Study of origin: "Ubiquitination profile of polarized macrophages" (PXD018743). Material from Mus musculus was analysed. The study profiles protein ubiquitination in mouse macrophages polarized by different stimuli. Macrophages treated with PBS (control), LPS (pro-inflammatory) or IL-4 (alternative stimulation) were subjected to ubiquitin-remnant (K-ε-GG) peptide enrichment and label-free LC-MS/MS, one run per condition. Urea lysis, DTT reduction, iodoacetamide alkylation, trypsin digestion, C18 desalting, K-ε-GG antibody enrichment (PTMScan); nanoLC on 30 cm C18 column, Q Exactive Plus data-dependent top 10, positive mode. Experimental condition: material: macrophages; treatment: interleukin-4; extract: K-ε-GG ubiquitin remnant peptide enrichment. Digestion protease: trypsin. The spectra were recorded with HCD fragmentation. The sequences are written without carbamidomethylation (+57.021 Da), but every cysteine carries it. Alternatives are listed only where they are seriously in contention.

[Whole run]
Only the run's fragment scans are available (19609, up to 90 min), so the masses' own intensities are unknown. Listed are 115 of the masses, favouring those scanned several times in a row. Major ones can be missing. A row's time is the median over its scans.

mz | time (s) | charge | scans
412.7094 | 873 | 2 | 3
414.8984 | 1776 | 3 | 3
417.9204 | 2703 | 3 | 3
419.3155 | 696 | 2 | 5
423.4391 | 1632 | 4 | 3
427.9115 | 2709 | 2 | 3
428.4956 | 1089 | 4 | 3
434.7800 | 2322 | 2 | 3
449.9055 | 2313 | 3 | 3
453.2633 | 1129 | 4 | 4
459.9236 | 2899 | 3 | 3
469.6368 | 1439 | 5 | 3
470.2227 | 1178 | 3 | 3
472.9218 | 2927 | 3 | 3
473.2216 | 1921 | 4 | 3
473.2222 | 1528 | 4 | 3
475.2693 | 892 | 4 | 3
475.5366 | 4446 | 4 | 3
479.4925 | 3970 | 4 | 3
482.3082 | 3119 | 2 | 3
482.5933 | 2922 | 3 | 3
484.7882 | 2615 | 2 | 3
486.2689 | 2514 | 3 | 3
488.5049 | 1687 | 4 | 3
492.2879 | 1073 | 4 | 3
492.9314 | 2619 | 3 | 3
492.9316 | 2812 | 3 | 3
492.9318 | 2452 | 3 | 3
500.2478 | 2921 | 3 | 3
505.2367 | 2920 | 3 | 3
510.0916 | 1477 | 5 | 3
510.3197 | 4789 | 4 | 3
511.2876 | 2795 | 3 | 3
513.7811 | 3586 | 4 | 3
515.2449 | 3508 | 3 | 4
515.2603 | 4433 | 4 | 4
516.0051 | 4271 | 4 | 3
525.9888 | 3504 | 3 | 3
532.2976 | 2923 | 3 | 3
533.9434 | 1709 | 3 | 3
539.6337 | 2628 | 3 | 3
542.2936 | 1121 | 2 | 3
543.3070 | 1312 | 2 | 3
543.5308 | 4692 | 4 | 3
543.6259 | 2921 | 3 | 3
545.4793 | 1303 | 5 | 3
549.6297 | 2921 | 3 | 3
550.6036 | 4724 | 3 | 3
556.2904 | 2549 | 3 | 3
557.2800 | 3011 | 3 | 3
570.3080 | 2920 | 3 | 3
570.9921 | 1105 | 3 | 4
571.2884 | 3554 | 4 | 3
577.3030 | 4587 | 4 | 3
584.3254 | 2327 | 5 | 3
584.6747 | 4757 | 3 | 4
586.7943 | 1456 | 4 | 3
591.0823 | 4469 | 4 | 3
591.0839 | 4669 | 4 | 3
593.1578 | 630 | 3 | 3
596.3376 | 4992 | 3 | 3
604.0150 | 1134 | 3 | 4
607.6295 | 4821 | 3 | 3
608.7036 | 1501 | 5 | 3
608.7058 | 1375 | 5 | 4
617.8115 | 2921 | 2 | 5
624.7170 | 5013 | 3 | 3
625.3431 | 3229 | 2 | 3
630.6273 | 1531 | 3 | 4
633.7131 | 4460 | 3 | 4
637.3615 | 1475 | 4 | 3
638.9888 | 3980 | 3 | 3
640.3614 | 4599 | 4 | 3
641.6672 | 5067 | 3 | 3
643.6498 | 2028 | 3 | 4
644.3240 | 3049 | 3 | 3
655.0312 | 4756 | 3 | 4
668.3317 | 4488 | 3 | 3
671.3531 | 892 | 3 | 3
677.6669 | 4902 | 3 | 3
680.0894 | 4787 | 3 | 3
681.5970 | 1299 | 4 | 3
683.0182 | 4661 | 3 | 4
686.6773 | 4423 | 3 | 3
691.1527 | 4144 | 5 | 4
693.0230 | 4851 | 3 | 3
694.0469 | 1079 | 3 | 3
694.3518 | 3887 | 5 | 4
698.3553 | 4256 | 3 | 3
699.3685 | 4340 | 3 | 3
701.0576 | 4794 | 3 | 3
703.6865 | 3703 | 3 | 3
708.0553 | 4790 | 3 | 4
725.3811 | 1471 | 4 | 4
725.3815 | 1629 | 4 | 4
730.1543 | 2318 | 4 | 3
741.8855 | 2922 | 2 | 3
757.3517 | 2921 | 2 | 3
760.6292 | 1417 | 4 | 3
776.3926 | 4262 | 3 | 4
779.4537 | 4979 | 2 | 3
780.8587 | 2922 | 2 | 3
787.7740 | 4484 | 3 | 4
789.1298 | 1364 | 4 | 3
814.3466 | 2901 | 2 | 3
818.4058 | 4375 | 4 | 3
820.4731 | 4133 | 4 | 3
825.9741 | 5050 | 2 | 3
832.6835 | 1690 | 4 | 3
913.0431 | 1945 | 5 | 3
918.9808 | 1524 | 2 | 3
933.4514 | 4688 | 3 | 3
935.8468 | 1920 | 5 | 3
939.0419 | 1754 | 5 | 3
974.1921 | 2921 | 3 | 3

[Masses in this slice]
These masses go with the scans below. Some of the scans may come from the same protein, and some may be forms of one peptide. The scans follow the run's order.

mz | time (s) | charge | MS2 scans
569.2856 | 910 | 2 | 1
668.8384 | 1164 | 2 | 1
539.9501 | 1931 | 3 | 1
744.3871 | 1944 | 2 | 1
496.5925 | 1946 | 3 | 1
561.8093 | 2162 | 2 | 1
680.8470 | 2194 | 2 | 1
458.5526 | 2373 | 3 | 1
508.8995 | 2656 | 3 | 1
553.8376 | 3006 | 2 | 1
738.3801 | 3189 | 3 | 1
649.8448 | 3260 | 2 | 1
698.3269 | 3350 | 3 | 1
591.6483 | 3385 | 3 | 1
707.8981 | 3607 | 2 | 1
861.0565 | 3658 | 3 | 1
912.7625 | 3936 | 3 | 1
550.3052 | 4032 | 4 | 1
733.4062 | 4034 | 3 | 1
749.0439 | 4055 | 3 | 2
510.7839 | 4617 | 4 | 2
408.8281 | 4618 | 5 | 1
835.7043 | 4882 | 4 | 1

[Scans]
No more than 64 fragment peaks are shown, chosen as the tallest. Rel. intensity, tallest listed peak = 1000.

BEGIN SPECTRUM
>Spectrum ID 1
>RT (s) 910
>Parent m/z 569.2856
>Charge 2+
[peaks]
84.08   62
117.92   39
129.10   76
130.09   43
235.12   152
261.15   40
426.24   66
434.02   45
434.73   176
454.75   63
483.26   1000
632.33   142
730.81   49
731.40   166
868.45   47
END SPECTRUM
Assigned peaks: y3 = 261.15, y5 = 632.33, y6 = 731.40, y7 = 868.45, y7++ = 434.73, y8++ = 483.26, y1-H2O = 129.10, y1-NH3 = 130.09, int. PH = 235.12, imm(K-NH3) = 84.08
Interpretation: GDPHVK[+114.0429]EGGK (prob. 98%)
Protein: AP-1 complex subunit gamma-like 2 (Ap1g2, O88512)

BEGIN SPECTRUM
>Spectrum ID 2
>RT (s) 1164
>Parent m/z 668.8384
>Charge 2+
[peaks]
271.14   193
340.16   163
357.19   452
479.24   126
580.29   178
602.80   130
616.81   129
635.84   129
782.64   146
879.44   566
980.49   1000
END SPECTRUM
Assigned peaks: y5 = 479.24, y6 = 580.29, y9 = 879.44, y10 = 980.49, b2 = 357.19, y11-H2O++ = 602.80, b2-NH3 = 340.16
Interpretation: NK[+114.0429]TGEITASSSK (prob. 90%)
Protein: Nuclear protein localization protein 4 homolog (Nploc4, P60670)

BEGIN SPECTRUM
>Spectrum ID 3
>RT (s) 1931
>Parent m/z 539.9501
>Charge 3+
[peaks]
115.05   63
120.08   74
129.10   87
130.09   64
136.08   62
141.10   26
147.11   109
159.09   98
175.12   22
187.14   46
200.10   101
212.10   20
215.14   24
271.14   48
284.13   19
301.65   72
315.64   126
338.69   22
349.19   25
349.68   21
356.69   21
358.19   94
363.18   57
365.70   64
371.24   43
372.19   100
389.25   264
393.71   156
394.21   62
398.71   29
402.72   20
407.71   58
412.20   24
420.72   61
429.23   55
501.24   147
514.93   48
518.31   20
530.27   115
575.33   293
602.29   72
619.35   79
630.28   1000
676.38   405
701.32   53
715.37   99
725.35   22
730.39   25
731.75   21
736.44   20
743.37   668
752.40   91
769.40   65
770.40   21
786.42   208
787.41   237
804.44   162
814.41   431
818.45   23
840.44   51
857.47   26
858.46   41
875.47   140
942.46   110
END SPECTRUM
Assigned peaks: y1 = 147.11, y2 = 389.25, y3 = 575.33, y4 = 676.38, y4++ = 338.69, y5 = 804.44, y5++ = 402.72, y6 = 875.47, b4 = 501.24, b5 = 630.28, b5++ = 315.64, b6 = 743.37, b6++ = 372.19, b7 = 814.41, b7++ = 407.71, b8 = 942.46, y1-H2O = 129.10, y1-NH3 = 130.09, y2-H2O = 371.24, y5-NH3 = 787.41, y5-H2O++ = 393.71, y5-NH3++ = 394.21, y6-H2O = 857.47, b6-H2O = 725.35, b6-H2O++ = 363.18, b7-H2O++ = 398.71, a5 = 602.29, a7 = 786.42, int. AQ = 200.10, int. WK[+114.0429] = 429.23, int. TWK[+114.0429] = 530.27, imm(W) = 159.09
Interpretation: TRNEELAQTWK[+114.0429]K (prob. 99%)
Protein: Nuclear protein localization protein 4 homolog (Nploc4, P60670)

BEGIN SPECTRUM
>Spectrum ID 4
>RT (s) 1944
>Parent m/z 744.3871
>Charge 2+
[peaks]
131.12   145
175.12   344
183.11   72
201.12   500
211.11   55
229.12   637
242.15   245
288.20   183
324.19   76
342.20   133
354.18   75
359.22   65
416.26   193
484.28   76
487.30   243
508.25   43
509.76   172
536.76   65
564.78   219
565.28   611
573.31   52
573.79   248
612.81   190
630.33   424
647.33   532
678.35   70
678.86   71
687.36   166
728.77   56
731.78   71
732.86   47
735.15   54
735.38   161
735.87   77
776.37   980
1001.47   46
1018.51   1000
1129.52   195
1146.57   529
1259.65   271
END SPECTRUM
Assigned peaks: y1 = 175.12, y2 = 288.20, y3 = 416.26, y4 = 487.30, y5 = 647.33, y6 = 776.37, y7 = 1018.51, y7++ = 509.76, y8 = 1146.57, y8++ = 573.79, y9 = 1259.65, y9++ = 630.33, b2 = 229.12, b3 = 342.20, b7 = 1001.47, b8++ = 536.76, y8-H2O++ = 564.78, y8-NH3++ = 565.28, b2-H2O = 211.11, b3-H2O = 324.19, a2 = 201.12, prec-H2O++ = 735.38, prec-NH3++ = 735.87, int. IQ = 242.15, int. IQK[+114.0429] = 484.28
Interpretation: EVIQK[+114.0429]ECAQIR (prob. 99%)
Protein: AP-1 complex subunit gamma-like 2 (Ap1g2, O88512)

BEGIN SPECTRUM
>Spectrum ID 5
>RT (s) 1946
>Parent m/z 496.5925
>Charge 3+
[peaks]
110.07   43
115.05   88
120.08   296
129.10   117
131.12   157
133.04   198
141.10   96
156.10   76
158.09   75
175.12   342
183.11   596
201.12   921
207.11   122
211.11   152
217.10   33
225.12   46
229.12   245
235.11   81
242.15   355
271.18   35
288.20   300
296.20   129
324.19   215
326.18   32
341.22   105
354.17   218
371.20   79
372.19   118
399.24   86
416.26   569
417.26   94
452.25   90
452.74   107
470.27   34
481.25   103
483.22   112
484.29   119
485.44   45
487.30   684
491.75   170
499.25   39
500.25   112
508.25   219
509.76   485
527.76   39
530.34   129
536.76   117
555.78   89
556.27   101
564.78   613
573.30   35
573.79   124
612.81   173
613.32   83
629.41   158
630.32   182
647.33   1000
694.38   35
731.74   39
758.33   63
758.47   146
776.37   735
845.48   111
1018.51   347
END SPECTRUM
The same neutral mass as scan 4, in a different charge state and at about the same time. Shared peaks include scan 4's y2, y3, y4, y5, y6, y7, y7++ and y8++.
Assigned peaks: y1 = 175.12, y2 = 288.20, y3 = 416.26, y4 = 487.30, y5 = 647.33, y6 = 776.37, y7 = 1018.51, y7++ = 509.76, y8++ = 573.79, b2 = 229.12, b8++ = 536.76, y1-NH3 = 158.09, y2-NH3 = 271.18, y3-NH3 = 399.24, y8-H2O++ = 564.78, b2-H2O = 211.11, b3-H2O = 324.19, b4-H2O = 452.25, b5-H2O = 694.38, b8-H2O++ = 527.76, a2 = 201.12, int. IQ = 242.15, int. VIQ = 341.22, int. K[+114.0429]E-H2O = 354.17, int. QK[+114.0429] = 371.20, int. K[+114.0429]E = 372.19, int. IQK[+114.0429] = 484.29, int. QK[+114.0429]E = 500.25, imm(C(cam)) = 133.04
Interpretation: EVIQK[+114.0429]ECAQIR (prob. 99%)
Protein: AP-1 complex subunit gamma-like 2 (Ap1g2, O88512)

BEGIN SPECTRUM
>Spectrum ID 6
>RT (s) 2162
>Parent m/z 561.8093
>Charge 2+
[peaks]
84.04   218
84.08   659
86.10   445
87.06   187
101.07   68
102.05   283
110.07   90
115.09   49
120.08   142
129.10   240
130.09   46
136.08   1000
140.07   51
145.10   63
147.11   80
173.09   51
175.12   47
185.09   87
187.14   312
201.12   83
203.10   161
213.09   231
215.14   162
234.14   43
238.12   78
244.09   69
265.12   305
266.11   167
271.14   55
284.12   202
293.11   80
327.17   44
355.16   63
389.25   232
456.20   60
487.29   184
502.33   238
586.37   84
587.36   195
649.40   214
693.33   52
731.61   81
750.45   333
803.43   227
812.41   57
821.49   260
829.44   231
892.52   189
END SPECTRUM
Assigned peaks: y1 = 147.11, y2 = 389.25, y3 = 502.33, y4 = 649.40, y5 = 750.45, y6 = 821.49, y7 = 892.52, y1-H2O = 129.10, y1-NH3 = 130.09, b2-H2O = 213.09, b3-H2O = 284.12, b4-H2O = 355.16, b5-H2O = 456.20, a1 = 102.05, a2 = 203.10, imm(E-H2O) = 84.04, imm(K-NH3) = 84.08, imm(L/I) = 86.10, imm(F) = 120.08
Interpretation: ETAATFLK[+114.0429]K (prob. 99%)
Protein: Nuclear protein localization protein 4 homolog (Nploc4, P60670)

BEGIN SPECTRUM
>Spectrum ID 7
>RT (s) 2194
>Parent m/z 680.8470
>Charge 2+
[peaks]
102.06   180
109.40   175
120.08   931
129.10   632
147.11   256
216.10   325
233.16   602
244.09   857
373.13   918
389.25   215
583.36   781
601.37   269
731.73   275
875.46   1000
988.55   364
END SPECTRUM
Compared with scan 3, this peptide measures about 257.15 Da lighter. The peaks in common include scan 3's y1, y2 and y6. Moved by the same mass: scan 3's b4 to 244.09 (b2 here), b5 to 373.13 (b3 here).
Assigned peaks: y1 = 147.11, y2 = 389.25, y6 = 875.46, y7 = 988.55, b2 = 244.09, b3 = 373.13, y1-H2O = 129.10, a2 = 216.10, imm(E) = 102.06
Interpretation: NEELAQTWK[+114.0429]K (prob. 90%)
Protein: Nuclear protein localization protein 4 homolog (Nploc4, P60670)

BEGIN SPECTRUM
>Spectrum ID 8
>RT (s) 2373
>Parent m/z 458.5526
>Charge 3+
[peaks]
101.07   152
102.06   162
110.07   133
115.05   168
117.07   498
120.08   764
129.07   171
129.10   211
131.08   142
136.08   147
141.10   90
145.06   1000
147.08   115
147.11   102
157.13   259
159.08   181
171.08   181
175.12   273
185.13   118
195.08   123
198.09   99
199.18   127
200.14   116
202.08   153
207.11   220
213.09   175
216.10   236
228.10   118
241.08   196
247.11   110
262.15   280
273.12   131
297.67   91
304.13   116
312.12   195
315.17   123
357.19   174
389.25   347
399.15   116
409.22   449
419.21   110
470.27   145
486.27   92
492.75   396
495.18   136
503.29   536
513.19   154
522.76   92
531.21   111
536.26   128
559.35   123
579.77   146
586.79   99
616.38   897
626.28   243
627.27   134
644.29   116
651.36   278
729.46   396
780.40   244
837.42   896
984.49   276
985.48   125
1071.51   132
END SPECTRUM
Assigned peaks: y1 = 175.12, y2 = 262.15, y3 = 409.22, y4 = 651.36, y5 = 780.40, y6 = 837.42, y6++ = 419.21, y7 = 984.49, y7++ = 492.75, y8 = 1071.51, y8++ = 536.26, y9++ = 579.77, b2 = 145.06, b3 = 216.10, b3-H2O = 198.09, a2 = 117.07, int. GA-CO = 101.07, int. GA = 129.07, int. AS-CO = 131.08, int. AS = 159.08, imm(E) = 102.06, imm(F) = 120.08
Interpretation: SGASSFGEK[+114.0429]FSR (prob. 99%)
Protein: Mediator of RNA polymerase II transcription subunit 16 (Med16, Q6PGF3)

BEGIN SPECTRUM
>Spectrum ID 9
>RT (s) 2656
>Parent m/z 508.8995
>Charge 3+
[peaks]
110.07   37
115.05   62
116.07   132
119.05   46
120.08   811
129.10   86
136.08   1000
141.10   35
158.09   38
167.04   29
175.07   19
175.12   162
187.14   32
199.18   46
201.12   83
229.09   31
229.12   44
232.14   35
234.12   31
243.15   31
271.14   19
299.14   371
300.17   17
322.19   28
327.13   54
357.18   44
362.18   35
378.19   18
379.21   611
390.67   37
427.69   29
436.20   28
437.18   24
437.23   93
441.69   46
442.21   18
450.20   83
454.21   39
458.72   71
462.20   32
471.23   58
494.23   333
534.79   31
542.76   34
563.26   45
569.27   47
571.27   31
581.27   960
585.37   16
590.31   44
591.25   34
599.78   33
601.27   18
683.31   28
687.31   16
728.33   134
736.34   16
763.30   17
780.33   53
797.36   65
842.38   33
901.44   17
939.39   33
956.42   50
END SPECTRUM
Assigned peaks: y1 = 175.12, y2 = 322.19, y3 = 379.21, y4 = 494.23, y5 = 581.27, y6 = 728.33, y7 = 842.38, y8 = 956.42, y9++ = 599.78, b2 = 327.13, b3 = 569.27, b4 = 683.31, b5 = 797.36, y1-NH3 = 158.09, y3-NH3 = 362.18, y5-H2O = 563.26, y8-NH3 = 939.39, b5-NH3 = 780.33, b5-NH3++ = 390.67, a2 = 299.14, int. NN = 229.09, int. K[+114.0429]N = 357.18, int. K[+114.0429]NN = 471.23, imm(F) = 120.08, imm(Y) = 136.08
Interpretation: YYK[+114.0429]NNFSDGFR (prob. 99%)
Protein: Phosphatidylinositol-3-phosphatase SAC1 (Sacm1l, Q9EP69)

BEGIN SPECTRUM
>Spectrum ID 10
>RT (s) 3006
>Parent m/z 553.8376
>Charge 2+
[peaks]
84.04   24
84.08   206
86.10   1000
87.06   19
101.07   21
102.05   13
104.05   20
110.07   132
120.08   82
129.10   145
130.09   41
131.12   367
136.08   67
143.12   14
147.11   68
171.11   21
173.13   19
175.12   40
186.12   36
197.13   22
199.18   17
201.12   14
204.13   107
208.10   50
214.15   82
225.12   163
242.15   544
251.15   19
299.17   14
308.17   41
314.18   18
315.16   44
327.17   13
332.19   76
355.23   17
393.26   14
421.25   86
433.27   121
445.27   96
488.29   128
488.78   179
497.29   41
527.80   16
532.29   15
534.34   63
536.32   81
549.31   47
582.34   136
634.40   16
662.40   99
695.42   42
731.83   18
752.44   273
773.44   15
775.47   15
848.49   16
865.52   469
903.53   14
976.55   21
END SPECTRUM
Assigned peaks: y1 = 147.11, y2 = 204.13, y3 = 332.19, y4 = 445.27, y5 = 582.34, y6 = 695.42, y7 = 752.44, y8 = 865.52, y8++ = 433.27, y9++ = 497.29, b2 = 242.15, b3 = 355.23, b6 = 662.40, b7 = 775.47, b8 = 903.53, y1-H2O = 129.10, y1-NH3 = 130.09, y2-H2O = 186.12, y3-H2O = 314.18, y3-NH3 = 315.16, y8-NH3 = 848.49, y9-NH3 = 976.55, y9-NH3++ = 488.78, b2-NH3 = 225.12, a2 = 214.15, a6 = 634.40, int. LG-CO = 143.12, int. LG = 171.11, int. LH = 251.15, int. QLG = 299.17, int. GLH = 308.17, int. LGLH = 421.25, imm(Q-NH3) = 84.04, imm(K-NH3) = 84.08, imm(L/I) = 86.10, imm(Q) = 101.07, imm(H) = 110.07
Interpretation: LQLGLHLQGK (prob. 99%)
Protein: WD repeat-containing protein 18 (Wdr18, Q4VBE8)

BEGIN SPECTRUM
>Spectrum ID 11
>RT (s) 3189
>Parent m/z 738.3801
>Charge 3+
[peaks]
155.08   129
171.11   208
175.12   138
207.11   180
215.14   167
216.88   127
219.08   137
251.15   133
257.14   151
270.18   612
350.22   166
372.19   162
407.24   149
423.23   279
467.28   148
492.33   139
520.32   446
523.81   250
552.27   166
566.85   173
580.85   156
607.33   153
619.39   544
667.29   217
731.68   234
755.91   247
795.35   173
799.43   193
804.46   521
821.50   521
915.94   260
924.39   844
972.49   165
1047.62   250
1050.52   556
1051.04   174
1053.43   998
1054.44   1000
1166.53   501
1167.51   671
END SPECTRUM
Assigned peaks: y3 = 423.23, y4 = 552.27, y5 = 667.29, y6 = 795.35, y7 = 924.39, y8 = 1053.43, y9 = 1166.53, b2 = 171.11, b3 = 270.18, b5 = 520.32, b6 = 619.39, b8 = 804.46, b9++ = 523.81, a5 = 492.33, int. LH = 251.15, int. GVLH = 407.24, y8 M+1 = 1054.44
Interpretation: LGVLHVGQK[+114.0429]LEEQDEFEK picked at isotope +1 (prob. 99%)
Protein: Phosphatidylinositol-3-phosphatase SAC1 (Sacm1l, Q9EP69)

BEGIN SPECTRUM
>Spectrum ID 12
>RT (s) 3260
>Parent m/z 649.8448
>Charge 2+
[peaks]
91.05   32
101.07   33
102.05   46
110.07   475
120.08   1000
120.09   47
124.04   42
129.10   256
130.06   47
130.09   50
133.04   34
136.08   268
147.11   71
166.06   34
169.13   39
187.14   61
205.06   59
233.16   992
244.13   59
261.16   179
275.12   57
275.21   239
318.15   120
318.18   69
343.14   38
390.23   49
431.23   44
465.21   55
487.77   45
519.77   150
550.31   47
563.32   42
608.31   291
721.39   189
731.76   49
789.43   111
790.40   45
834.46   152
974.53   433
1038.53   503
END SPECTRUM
Assigned peaks: no ion series assigned
Interpretation: unknown

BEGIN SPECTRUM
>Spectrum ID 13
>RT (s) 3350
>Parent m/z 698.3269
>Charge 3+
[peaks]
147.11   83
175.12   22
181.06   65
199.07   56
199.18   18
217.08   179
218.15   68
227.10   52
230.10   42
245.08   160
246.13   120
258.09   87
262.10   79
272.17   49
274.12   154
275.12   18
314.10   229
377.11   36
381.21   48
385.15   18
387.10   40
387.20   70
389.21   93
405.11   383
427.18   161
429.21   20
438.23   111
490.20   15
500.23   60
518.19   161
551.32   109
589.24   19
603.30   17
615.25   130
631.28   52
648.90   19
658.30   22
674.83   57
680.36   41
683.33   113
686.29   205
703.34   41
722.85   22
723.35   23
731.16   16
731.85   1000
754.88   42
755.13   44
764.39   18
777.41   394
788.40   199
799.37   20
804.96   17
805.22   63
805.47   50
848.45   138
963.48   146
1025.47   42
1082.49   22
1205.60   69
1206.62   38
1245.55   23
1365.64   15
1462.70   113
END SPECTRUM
Assigned peaks: y1 = 147.11, y2 = 218.15, y3 = 381.21, y4 = 438.23, y5 = 551.32, y6 = 680.36, y7 = 777.41, y7++ = 389.21, y8 = 848.45, y9 = 963.48, y11 = 1365.64, y11++ = 683.33, y12 = 1462.70, y12++ = 731.85, y13++ = 788.40, b2 = 245.08, b3 = 405.11, b4 = 518.19, b5 = 631.28, y12-H2O++ = 722.85, y12-NH3++ = 723.35, b3-H2O = 387.10, a2 = 217.08, a3 = 377.11, a4 = 490.20, int. PE = 227.10, int. PC-CO = 230.10, int. CL-CO = 246.13, int. PC = 258.09, int. CL = 274.12, int. CLL = 387.20, int. K[+114.0429]DA = 429.21, int. PCK[+114.0429] = 500.23, int. CK[+114.0429]DA = 589.24, int. PCK[+114.0429]D = 615.25, int. PCK[+114.0429]DA = 686.29
Interpretation: DECLLPCK[+114.0429]DAPELGYAK (prob. 99%)
Protein: Nuclear protein localization protein 4 homolog (Nploc4, P60670)

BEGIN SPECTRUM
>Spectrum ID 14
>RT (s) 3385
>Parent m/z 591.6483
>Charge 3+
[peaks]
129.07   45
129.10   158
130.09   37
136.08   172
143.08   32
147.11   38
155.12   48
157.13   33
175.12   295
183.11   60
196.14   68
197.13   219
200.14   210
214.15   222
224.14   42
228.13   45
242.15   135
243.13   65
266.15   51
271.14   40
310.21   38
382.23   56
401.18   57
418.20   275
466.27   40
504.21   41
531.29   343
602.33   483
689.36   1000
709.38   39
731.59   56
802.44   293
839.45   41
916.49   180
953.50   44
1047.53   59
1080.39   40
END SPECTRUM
Assigned peaks: y1 = 175.12, y3 = 418.20, y4 = 531.29, y4++ = 266.15, y5 = 602.33, y6 = 689.36, y7 = 802.44, y8 = 916.49, y9 = 1047.53, b2 = 242.15, y3-NH3 = 401.18, b2-H2O = 224.14, b4-H2O = 466.27, a2 = 214.15, int. NL-CO = 200.14, int. NL = 228.13, int. IE = 243.13
Interpretation: QLIEK[+114.0429]MNLSAIQDR (prob. 99%)
Protein: ADP-ribosylation factor-like protein 8B (Arl8b, Q9CQW2)

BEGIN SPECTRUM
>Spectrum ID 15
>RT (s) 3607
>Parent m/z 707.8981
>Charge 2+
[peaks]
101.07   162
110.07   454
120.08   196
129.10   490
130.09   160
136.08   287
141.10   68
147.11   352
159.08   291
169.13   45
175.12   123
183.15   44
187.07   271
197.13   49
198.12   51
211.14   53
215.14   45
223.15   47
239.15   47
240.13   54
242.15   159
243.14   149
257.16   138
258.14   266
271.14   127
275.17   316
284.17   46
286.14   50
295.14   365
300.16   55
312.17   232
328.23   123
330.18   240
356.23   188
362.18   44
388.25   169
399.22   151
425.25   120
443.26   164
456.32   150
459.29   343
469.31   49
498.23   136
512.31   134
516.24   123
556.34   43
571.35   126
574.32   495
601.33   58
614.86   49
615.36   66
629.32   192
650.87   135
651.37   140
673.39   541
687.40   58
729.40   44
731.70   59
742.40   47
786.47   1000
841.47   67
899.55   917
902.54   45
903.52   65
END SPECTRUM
Assigned peaks: y1 = 147.11, y2 = 275.17, y3 = 388.25, y4 = 459.29, y5 = 574.32, y6 = 673.39, y7 = 786.47, y8 = 899.55, y9++ = 571.35, y10++ = 614.86, b2 = 187.07, b4 = 516.24, b5 = 629.32, b6 = 742.40, b7 = 841.47, y1-H2O = 129.10, y1-NH3 = 130.09, y2-H2O = 257.16, y2-NH3 = 258.14, b4-H2O = 498.23, a2 = 159.08, a5 = 601.33, int. LQ = 242.15, int. VDA = 286.14, int. DAL = 300.16, int. SK[+114.0429]-H2O = 312.17, int. K[+114.0429]I-CO = 328.23, int. SK[+114.0429] = 330.18, int. K[+114.0429]I = 356.23, int. LVDA = 399.22, int. SK[+114.0429]I-H2O = 425.25, int. SK[+114.0429]I = 443.26, int. K[+114.0429]IL = 469.31, imm(Q) = 101.07, y10++ M+1 = 615.36
Interpretation: DASK[+114.0429]ILVDALQK (prob. 99%)
Protein: Renin receptor (Atp6ap2, Q9CYN9)

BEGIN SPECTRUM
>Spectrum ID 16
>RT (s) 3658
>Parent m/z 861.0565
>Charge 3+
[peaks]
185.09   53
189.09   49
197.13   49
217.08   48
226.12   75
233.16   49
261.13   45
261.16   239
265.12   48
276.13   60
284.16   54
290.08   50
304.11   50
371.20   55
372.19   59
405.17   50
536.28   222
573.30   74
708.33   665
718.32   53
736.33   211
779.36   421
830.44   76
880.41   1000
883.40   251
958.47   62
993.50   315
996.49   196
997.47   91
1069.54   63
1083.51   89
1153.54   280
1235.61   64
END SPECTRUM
Assigned peaks: y2 = 261.16, y4 = 536.28, y6 = 708.33, y7 = 779.36, y8 = 880.41, y9 = 993.50, y10 = 1153.54, b5 = 736.33, b6 = 883.40, b7 = 996.49, b8 = 1083.51, y3-NH3 = 372.19, b5-H2O = 718.32, int. DT-CO = 189.09, int. DT = 217.08, int. TY = 265.12, int. FQ = 276.13, int. EC = 290.08, int. SSE = 304.11
Interpretation: NK[+114.0429]DTYFLSSEECITAGDFQNK (prob. 99%)
Protein: Nuclear protein localization protein 4 homolog (Nploc4, P60670)

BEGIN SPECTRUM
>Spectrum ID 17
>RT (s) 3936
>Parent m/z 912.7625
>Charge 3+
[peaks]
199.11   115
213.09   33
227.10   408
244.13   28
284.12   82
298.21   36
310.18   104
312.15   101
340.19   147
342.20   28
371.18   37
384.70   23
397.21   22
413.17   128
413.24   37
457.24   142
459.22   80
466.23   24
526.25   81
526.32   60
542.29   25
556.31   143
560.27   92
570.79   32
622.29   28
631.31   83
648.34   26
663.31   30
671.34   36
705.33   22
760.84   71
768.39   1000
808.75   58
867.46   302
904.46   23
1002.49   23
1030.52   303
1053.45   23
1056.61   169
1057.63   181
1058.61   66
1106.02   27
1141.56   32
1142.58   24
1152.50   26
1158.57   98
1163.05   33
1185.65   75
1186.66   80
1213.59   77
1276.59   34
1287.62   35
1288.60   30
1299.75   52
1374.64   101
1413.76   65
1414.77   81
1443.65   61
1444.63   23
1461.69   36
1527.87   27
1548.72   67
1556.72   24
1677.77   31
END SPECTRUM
Assigned peaks: y2 = 310.18, y3 = 457.24, y4 = 556.31, y5 = 671.34, y6 = 768.39, y6++ = 384.70, y7 = 867.46, y8 = 1030.52, y9 = 1158.57, y10 = 1287.62, y11 = 1374.64, y12 = 1461.69, y13 = 1548.72, y14 = 1677.77, y18++ = 1106.02, b3 = 284.12, b4 = 413.17, b5 = 526.25, y9-NH3 = 1141.56, y9-H2O++ = 570.79, int. PE-CO = 199.11, int. PD = 213.09, int. PE = 227.10, int. VPD = 312.15, int. PEL = 340.19, int. PELG = 397.21, int. K[+114.0429]ES = 459.22, int. PELGY = 560.27, int. PDVFY = 622.29, int. PELGYA = 631.31
Interpretation: DAPELGYAK[+114.0429]ESSSEQYVPDVFYK (prob. 99%)
Protein: Nuclear protein localization protein 4 homolog (Nploc4, P60670)

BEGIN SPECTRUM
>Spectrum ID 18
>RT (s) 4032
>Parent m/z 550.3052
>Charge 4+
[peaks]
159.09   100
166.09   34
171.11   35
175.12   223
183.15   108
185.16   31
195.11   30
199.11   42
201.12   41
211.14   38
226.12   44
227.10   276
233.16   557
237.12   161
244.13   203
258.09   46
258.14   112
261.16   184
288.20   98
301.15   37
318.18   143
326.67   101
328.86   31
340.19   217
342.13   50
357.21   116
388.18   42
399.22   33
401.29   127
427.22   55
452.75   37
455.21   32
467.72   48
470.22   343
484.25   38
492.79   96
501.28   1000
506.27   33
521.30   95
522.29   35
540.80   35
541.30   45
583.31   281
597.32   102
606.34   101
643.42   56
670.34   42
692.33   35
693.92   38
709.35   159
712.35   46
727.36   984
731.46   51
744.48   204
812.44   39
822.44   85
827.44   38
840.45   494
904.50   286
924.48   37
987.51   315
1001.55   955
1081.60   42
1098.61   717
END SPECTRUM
Assigned peaks: y1 = 175.12, y2 = 288.20, y3 = 401.29, y4 = 643.42, y5 = 744.48, y6 = 904.50, y6++ = 452.75, y7 = 1001.55, y7++ = 501.28, y8 = 1098.61, y9++ = 606.34, b2 = 244.13, b4 = 470.22, b5 = 583.31, b6 = 670.34, b7 = 727.36, b8 = 840.45, b9 = 987.51, y8-H2O++ = 540.80, y8-NH3++ = 541.30, b2-H2O = 226.12, b2-NH3 = 227.10, b6-H2O++ = 326.67, b7-H2O = 709.35, b8-H2O = 822.44, int. GI = 171.11, int. LP-CO = 183.15, int. PP = 195.11, int. LS = 201.12, int. LP = 211.14, int. IF-CO = 233.16, int. PC = 258.09, int. LSG = 258.14, int. IF = 261.16, int. GIF = 318.18, int. PEL = 340.19, int. DPE = 342.13, int. PELS = 427.22, int. DPEL = 455.21, int. PELSGI = 597.32, int. PCTK[+114.0429]LL = 827.44
Interpretation: KDPELSGIFLPPCTK[+114.0429]LLR (prob. 99%)
Protein: AP-1 complex subunit gamma-like 2 (Ap1g2, O88512)

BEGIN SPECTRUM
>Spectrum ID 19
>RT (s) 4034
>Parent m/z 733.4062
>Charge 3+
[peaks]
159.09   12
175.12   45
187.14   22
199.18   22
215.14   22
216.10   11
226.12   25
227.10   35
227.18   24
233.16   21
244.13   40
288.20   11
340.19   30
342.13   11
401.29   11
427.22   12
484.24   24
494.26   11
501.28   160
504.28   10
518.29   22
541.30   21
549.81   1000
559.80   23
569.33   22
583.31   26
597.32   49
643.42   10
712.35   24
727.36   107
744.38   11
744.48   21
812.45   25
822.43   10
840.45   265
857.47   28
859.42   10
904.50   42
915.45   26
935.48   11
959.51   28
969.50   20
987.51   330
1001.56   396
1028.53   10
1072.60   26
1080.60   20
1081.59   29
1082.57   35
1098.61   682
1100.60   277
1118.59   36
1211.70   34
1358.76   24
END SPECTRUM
Same neutral mass as scan 18, at another charge and at about the same time. Recurring here: scan 18's y1, y2, y3, y4, y6, y7, y7++ and y8.
Assigned peaks: y1 = 175.12, y2 = 288.20, y3 = 401.29, y4 = 643.42, y6 = 904.50, y7 = 1001.56, y7++ = 501.28, y8 = 1098.61, y8++ = 549.81, y9 = 1211.70, y10 = 1358.76, b2 = 244.13, b5 = 583.31, b7 = 727.36, b8 = 840.45, b9 = 987.51, b9++ = 494.26, b10 = 1100.60, y8-H2O = 1080.60, y8-NH3 = 1081.59, y8-NH3++ = 541.30, b2-H2O = 226.12, b2-NH3 = 227.10, b8-H2O = 822.43, b9-H2O = 969.50, a8 = 812.45, a9 = 959.51, a10 = 1072.60, int. LL-CO = 199.18, int. LL = 227.18, int. PEL = 340.19, int. DPE = 342.13, int. PELS = 427.22, int. PELSG = 484.24, int. PELSGI = 597.32
Interpretation: KDPELSGIFLPPCTK[+114.0429]LLR (prob. 99%)
Protein: AP-1 complex subunit gamma-like 2 (Ap1g2, O88512)

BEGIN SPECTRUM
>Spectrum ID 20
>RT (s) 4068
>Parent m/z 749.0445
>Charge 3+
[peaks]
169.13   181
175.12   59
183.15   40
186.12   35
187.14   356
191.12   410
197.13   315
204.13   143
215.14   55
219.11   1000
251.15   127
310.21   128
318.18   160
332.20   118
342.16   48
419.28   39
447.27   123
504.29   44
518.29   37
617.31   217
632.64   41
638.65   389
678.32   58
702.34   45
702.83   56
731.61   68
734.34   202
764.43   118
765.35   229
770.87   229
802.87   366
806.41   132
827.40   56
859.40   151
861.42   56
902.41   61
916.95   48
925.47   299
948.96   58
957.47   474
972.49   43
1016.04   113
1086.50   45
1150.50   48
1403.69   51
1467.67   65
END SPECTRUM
Assigned peaks: y2 = 204.13, y3 = 318.18, y5 = 518.29, y6 = 678.32, y7 = 765.35, y8 = 902.41, y10 = 1150.50, y13 = 1467.67, y13++ = 734.34, y14++ = 802.87, y15++ = 859.40, y17++ = 957.47, y17+++ = 638.65, b2 = 219.11, b3 = 332.20, y2-H2O = 186.12, y10-CH4SO = 1086.50, y13-CH4SO++ = 702.34, y14-CH4SO++ = 770.87, y17-CH4SO++ = 925.47, y17-NH3++ = 948.96, a2 = 191.12, int. PV-CO = 169.13, int. IT-CO = 187.14, int. PV = 197.13, int. IT = 215.14, int. LH = 251.15, int. LPV = 310.21, int. HGF = 342.16, int. PVLH = 447.27, int. PVLHG = 504.29, y13-CH4SO++ M+1 = 702.83
Interpretation: FALPVLHGFITM[+15.9949]HSCSINGK (prob. 99%)
Protein: Phosphatidylinositol-3-phosphatase SAC1 (Sacm1l, Q9EP69)

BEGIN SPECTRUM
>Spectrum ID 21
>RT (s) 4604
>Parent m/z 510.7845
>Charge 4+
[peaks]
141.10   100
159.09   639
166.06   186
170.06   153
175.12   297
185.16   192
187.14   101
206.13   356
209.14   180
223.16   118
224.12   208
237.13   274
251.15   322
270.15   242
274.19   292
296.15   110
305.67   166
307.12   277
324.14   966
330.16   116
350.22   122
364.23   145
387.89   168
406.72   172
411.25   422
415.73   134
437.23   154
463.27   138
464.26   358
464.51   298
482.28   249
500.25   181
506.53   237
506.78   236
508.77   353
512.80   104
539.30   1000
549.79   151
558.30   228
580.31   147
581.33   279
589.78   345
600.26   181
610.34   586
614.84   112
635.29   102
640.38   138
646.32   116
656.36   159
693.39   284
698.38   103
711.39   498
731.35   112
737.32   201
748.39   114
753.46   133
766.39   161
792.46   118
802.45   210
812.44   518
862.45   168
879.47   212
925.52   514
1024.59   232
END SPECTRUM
Assigned peaks: y1 = 175.12, y2 = 274.19, y3 = 411.25, y3++ = 206.13, y4 = 482.28, y5 = 539.30, y5++ = 270.15, y6 = 610.34, y6++ = 305.67, y7 = 711.39, y8 = 812.44, y8++ = 406.72, y9 = 925.52, y9++ = 463.27, y10 = 1024.59, y10++ = 512.80, y11++ = 581.33, y11+++ = 387.89, y15++ = 802.45, y17++++ = 464.26, b2 = 324.14, b3 = 437.23, b6 = 766.39, b7 = 879.47, b8++ = 508.77, b9++ = 558.30, b10++ = 614.84, b5-H2O = 635.29, b11-H2O++ = 656.36, a2 = 296.15, prec-NH3++++ = 506.53, int. HV-CO = 209.14, int. HV = 237.13, int. IDT = 330.16, int. LHV = 350.22, imm(W) = 159.09, y17++++ M+1 = 464.51, prec-NH3++++ M+1 = 506.78
Interpretation: WHIDTILHVLTTAGAHVR (prob. 99%)
Protein: AP-1 complex subunit gamma-like 2 (Ap1g2, O88512)
Probably co-isolated: LHLIYLINDVLHHCQR, charge 4, m/z 511.78; its peaks: b2 = 251.15, b3 = 364.23, y4 = 600.26, b5 = 640.38, y5 = 737.32, b6 = 753.46

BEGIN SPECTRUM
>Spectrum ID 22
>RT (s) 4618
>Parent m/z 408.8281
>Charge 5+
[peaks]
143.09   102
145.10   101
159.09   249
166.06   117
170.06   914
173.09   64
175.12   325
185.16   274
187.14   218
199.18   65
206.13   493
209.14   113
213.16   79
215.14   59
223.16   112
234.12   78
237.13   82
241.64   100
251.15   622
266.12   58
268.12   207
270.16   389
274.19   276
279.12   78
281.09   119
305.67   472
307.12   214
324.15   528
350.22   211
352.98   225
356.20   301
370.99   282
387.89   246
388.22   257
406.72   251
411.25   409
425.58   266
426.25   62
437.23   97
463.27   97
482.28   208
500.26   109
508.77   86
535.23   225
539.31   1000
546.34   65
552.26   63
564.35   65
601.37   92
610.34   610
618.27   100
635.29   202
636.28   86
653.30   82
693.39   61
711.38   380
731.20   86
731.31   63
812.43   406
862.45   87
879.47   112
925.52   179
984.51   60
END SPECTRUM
The same neutral mass as scan 21, at another charge and at about the same time. Recurring here: that scan's y6, y6++, y7, y8, y8++, y9, y9++ and y11+++.
Assigned peaks: y1 = 175.12, y2 = 274.19, y3 = 411.25, y3++ = 206.13, y4 = 482.28, y4++ = 241.64, y5 = 539.31, y5++ = 270.16, y6 = 610.34, y6++ = 305.67, y7 = 711.38, y7++ = 356.20, y8 = 812.43, y8++ = 406.72, y9 = 925.52, y9++ = 463.27, y11+++ = 387.89, y12+++ = 425.58, b2 = 324.15, b3 = 437.23, b4 = 552.26, b5 = 653.30, b7 = 879.47, b8++ = 508.77, y7-H2O = 693.39, b5-H2O = 635.29, int. TA-CO = 145.10, int. TA = 173.09, int. VL-CO = 185.16, int. TI-CO = 187.14, int. HV-CO = 209.14, int. VL = 213.16, int. TI = 215.14, int. HI-CO = 223.16, int. HV = 237.13, int. HI = 251.15, int. GAH = 266.12, int. LHV = 350.22, imm(W) = 159.09, y11+++ M+1 = 388.22
Interpretation: WHIDTILHVLTTAGAHVR (prob. 99%)
Protein: AP-1 complex subunit gamma-like 2 (Ap1g2, O88512)

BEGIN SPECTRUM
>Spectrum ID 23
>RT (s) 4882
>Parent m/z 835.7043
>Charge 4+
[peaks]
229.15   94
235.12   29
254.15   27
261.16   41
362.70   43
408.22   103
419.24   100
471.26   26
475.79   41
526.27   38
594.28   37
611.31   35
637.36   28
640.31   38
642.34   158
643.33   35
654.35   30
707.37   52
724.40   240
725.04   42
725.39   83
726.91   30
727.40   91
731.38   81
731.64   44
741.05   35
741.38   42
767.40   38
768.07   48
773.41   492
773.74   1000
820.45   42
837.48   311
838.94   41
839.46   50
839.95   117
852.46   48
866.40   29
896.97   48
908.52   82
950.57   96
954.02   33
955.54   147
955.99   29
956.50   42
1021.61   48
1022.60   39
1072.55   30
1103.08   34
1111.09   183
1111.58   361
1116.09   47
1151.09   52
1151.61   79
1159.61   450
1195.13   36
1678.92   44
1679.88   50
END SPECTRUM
Assigned peaks: y2 = 261.16, y3 = 408.22, y5 = 642.34, y7 = 852.46, y12++ = 726.91, y14 = 1678.92, y14++ = 839.95, y15++ = 896.97, y19++ = 1111.09, y19+++ = 741.05, y20++ = 1159.61, y20+++ = 773.41, y21++ = 1195.13, b3 = 254.15, b7 = 611.31, b8 = 724.40, b9 = 837.48, b10 = 950.57, b11 = 1021.61, y20-NH3++ = 1151.09, b7-NH3 = 594.28, b8-NH3 = 707.37, b9-NH3 = 820.45, int. PH = 235.12, int. PPSML = 526.27, int. PPSMLN = 640.31, y20+++ M+1 = 773.74, y19++ M+1 = 1111.58
Interpretation: GPVTNAAIILAPPSMLNPEFRPSLPLPHFNK picked at isotope +1 (prob. 85%)
Protein: WD repeat-containing protein 18 (Wdr18, Q4VBE8)

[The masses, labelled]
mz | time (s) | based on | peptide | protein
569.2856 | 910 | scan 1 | GDPHVK[+114.0429]EGGK | Ap1g2
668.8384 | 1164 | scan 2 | NK[+114.0429]TGEITASSSK | Nploc4
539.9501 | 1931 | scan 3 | TRNEELAQTWK[+114.0429]K | Nploc4
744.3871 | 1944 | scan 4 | EVIQK[+114.0429]ECAQIR | Ap1g2
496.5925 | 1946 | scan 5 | EVIQK[+114.0429]ECAQIR | Ap1g2
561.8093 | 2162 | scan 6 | ETAATFLK[+114.0429]K | Nploc4
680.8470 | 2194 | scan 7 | NEELAQTWK[+114.0429]K | Nploc4
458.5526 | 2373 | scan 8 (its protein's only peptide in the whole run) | SGASSFGEK[+114.0429]FSR | Med16 (rests on one peptide)
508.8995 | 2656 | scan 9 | YYK[+114.0429]NNFSDGFR | Sacm1l
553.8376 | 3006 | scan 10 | LQLGLHLQGK | Wdr18
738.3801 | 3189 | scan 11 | LGVLHVGQK[+114.0429]LEEQDEFEK picked at isotope +1 | Sacm1l
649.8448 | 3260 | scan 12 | no label | -
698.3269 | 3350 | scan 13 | DECLLPCK[+114.0429]DAPELGYAK | Nploc4
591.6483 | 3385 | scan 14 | QLIEK[+114.0429]MNLSAIQDR | Arl8b
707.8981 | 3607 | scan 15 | DASK[+114.0429]ILVDALQK | Atp6ap2
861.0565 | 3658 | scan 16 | NK[+114.0429]DTYFLSSEECITAGDFQNK | Nploc4
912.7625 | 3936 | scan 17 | DAPELGYAK[+114.0429]ESSSEQYVPDVFYK | Nploc4
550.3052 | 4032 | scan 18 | KDPELSGIFLPPCTK[+114.0429]LLR | Ap1g2
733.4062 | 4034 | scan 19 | KDPELSGIFLPPCTK[+114.0429]LLR | Ap1g2
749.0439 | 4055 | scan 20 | FALPVLHGFITM[+15.9949]HSCSINGK | Sacm1l
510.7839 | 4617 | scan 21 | WHIDTILHVLTTAGAHVR | Ap1g2
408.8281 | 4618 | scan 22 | WHIDTILHVLTTAGAHVR | Ap1g2
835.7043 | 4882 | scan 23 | GPVTNAAIILAPPSMLNPEFRPSLPLPHFNK picked at isotope +1 | Wdr18

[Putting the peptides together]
- Scans 1, 4, 5, 18, 19, 21 and 22: 4 peptides of AP-1 complex subunit gamma-like 2 (Ap1g2, O88512). These scans cover residues 26-36, 168-185, 418-435 and 591-600 of its 791 residues.
- Scans 2, 3, 6, 7, 13, 16 and 17: 7 peptides of Nuclear protein localization protein 4 homolog (Nploc4, P60670). These scans cover residues 24-32, 51-62, 330-350, 397-427 and 534-545 of its 608 residues.
- Scans 9, 11 and 20: 3 peptides of Phosphatidylinositol-3-phosphatase SAC1 (Sacm1l, Q9EP69). These scans cover residues 185-204, 415-432 and 481-491 of its 587 residues.
- Scans 10 and 23: 2 peptides of WD repeat-containing protein 18 (Wdr18, Q4VBE8). These scans cover residues 311-341 and 359-368 of its 431 residues.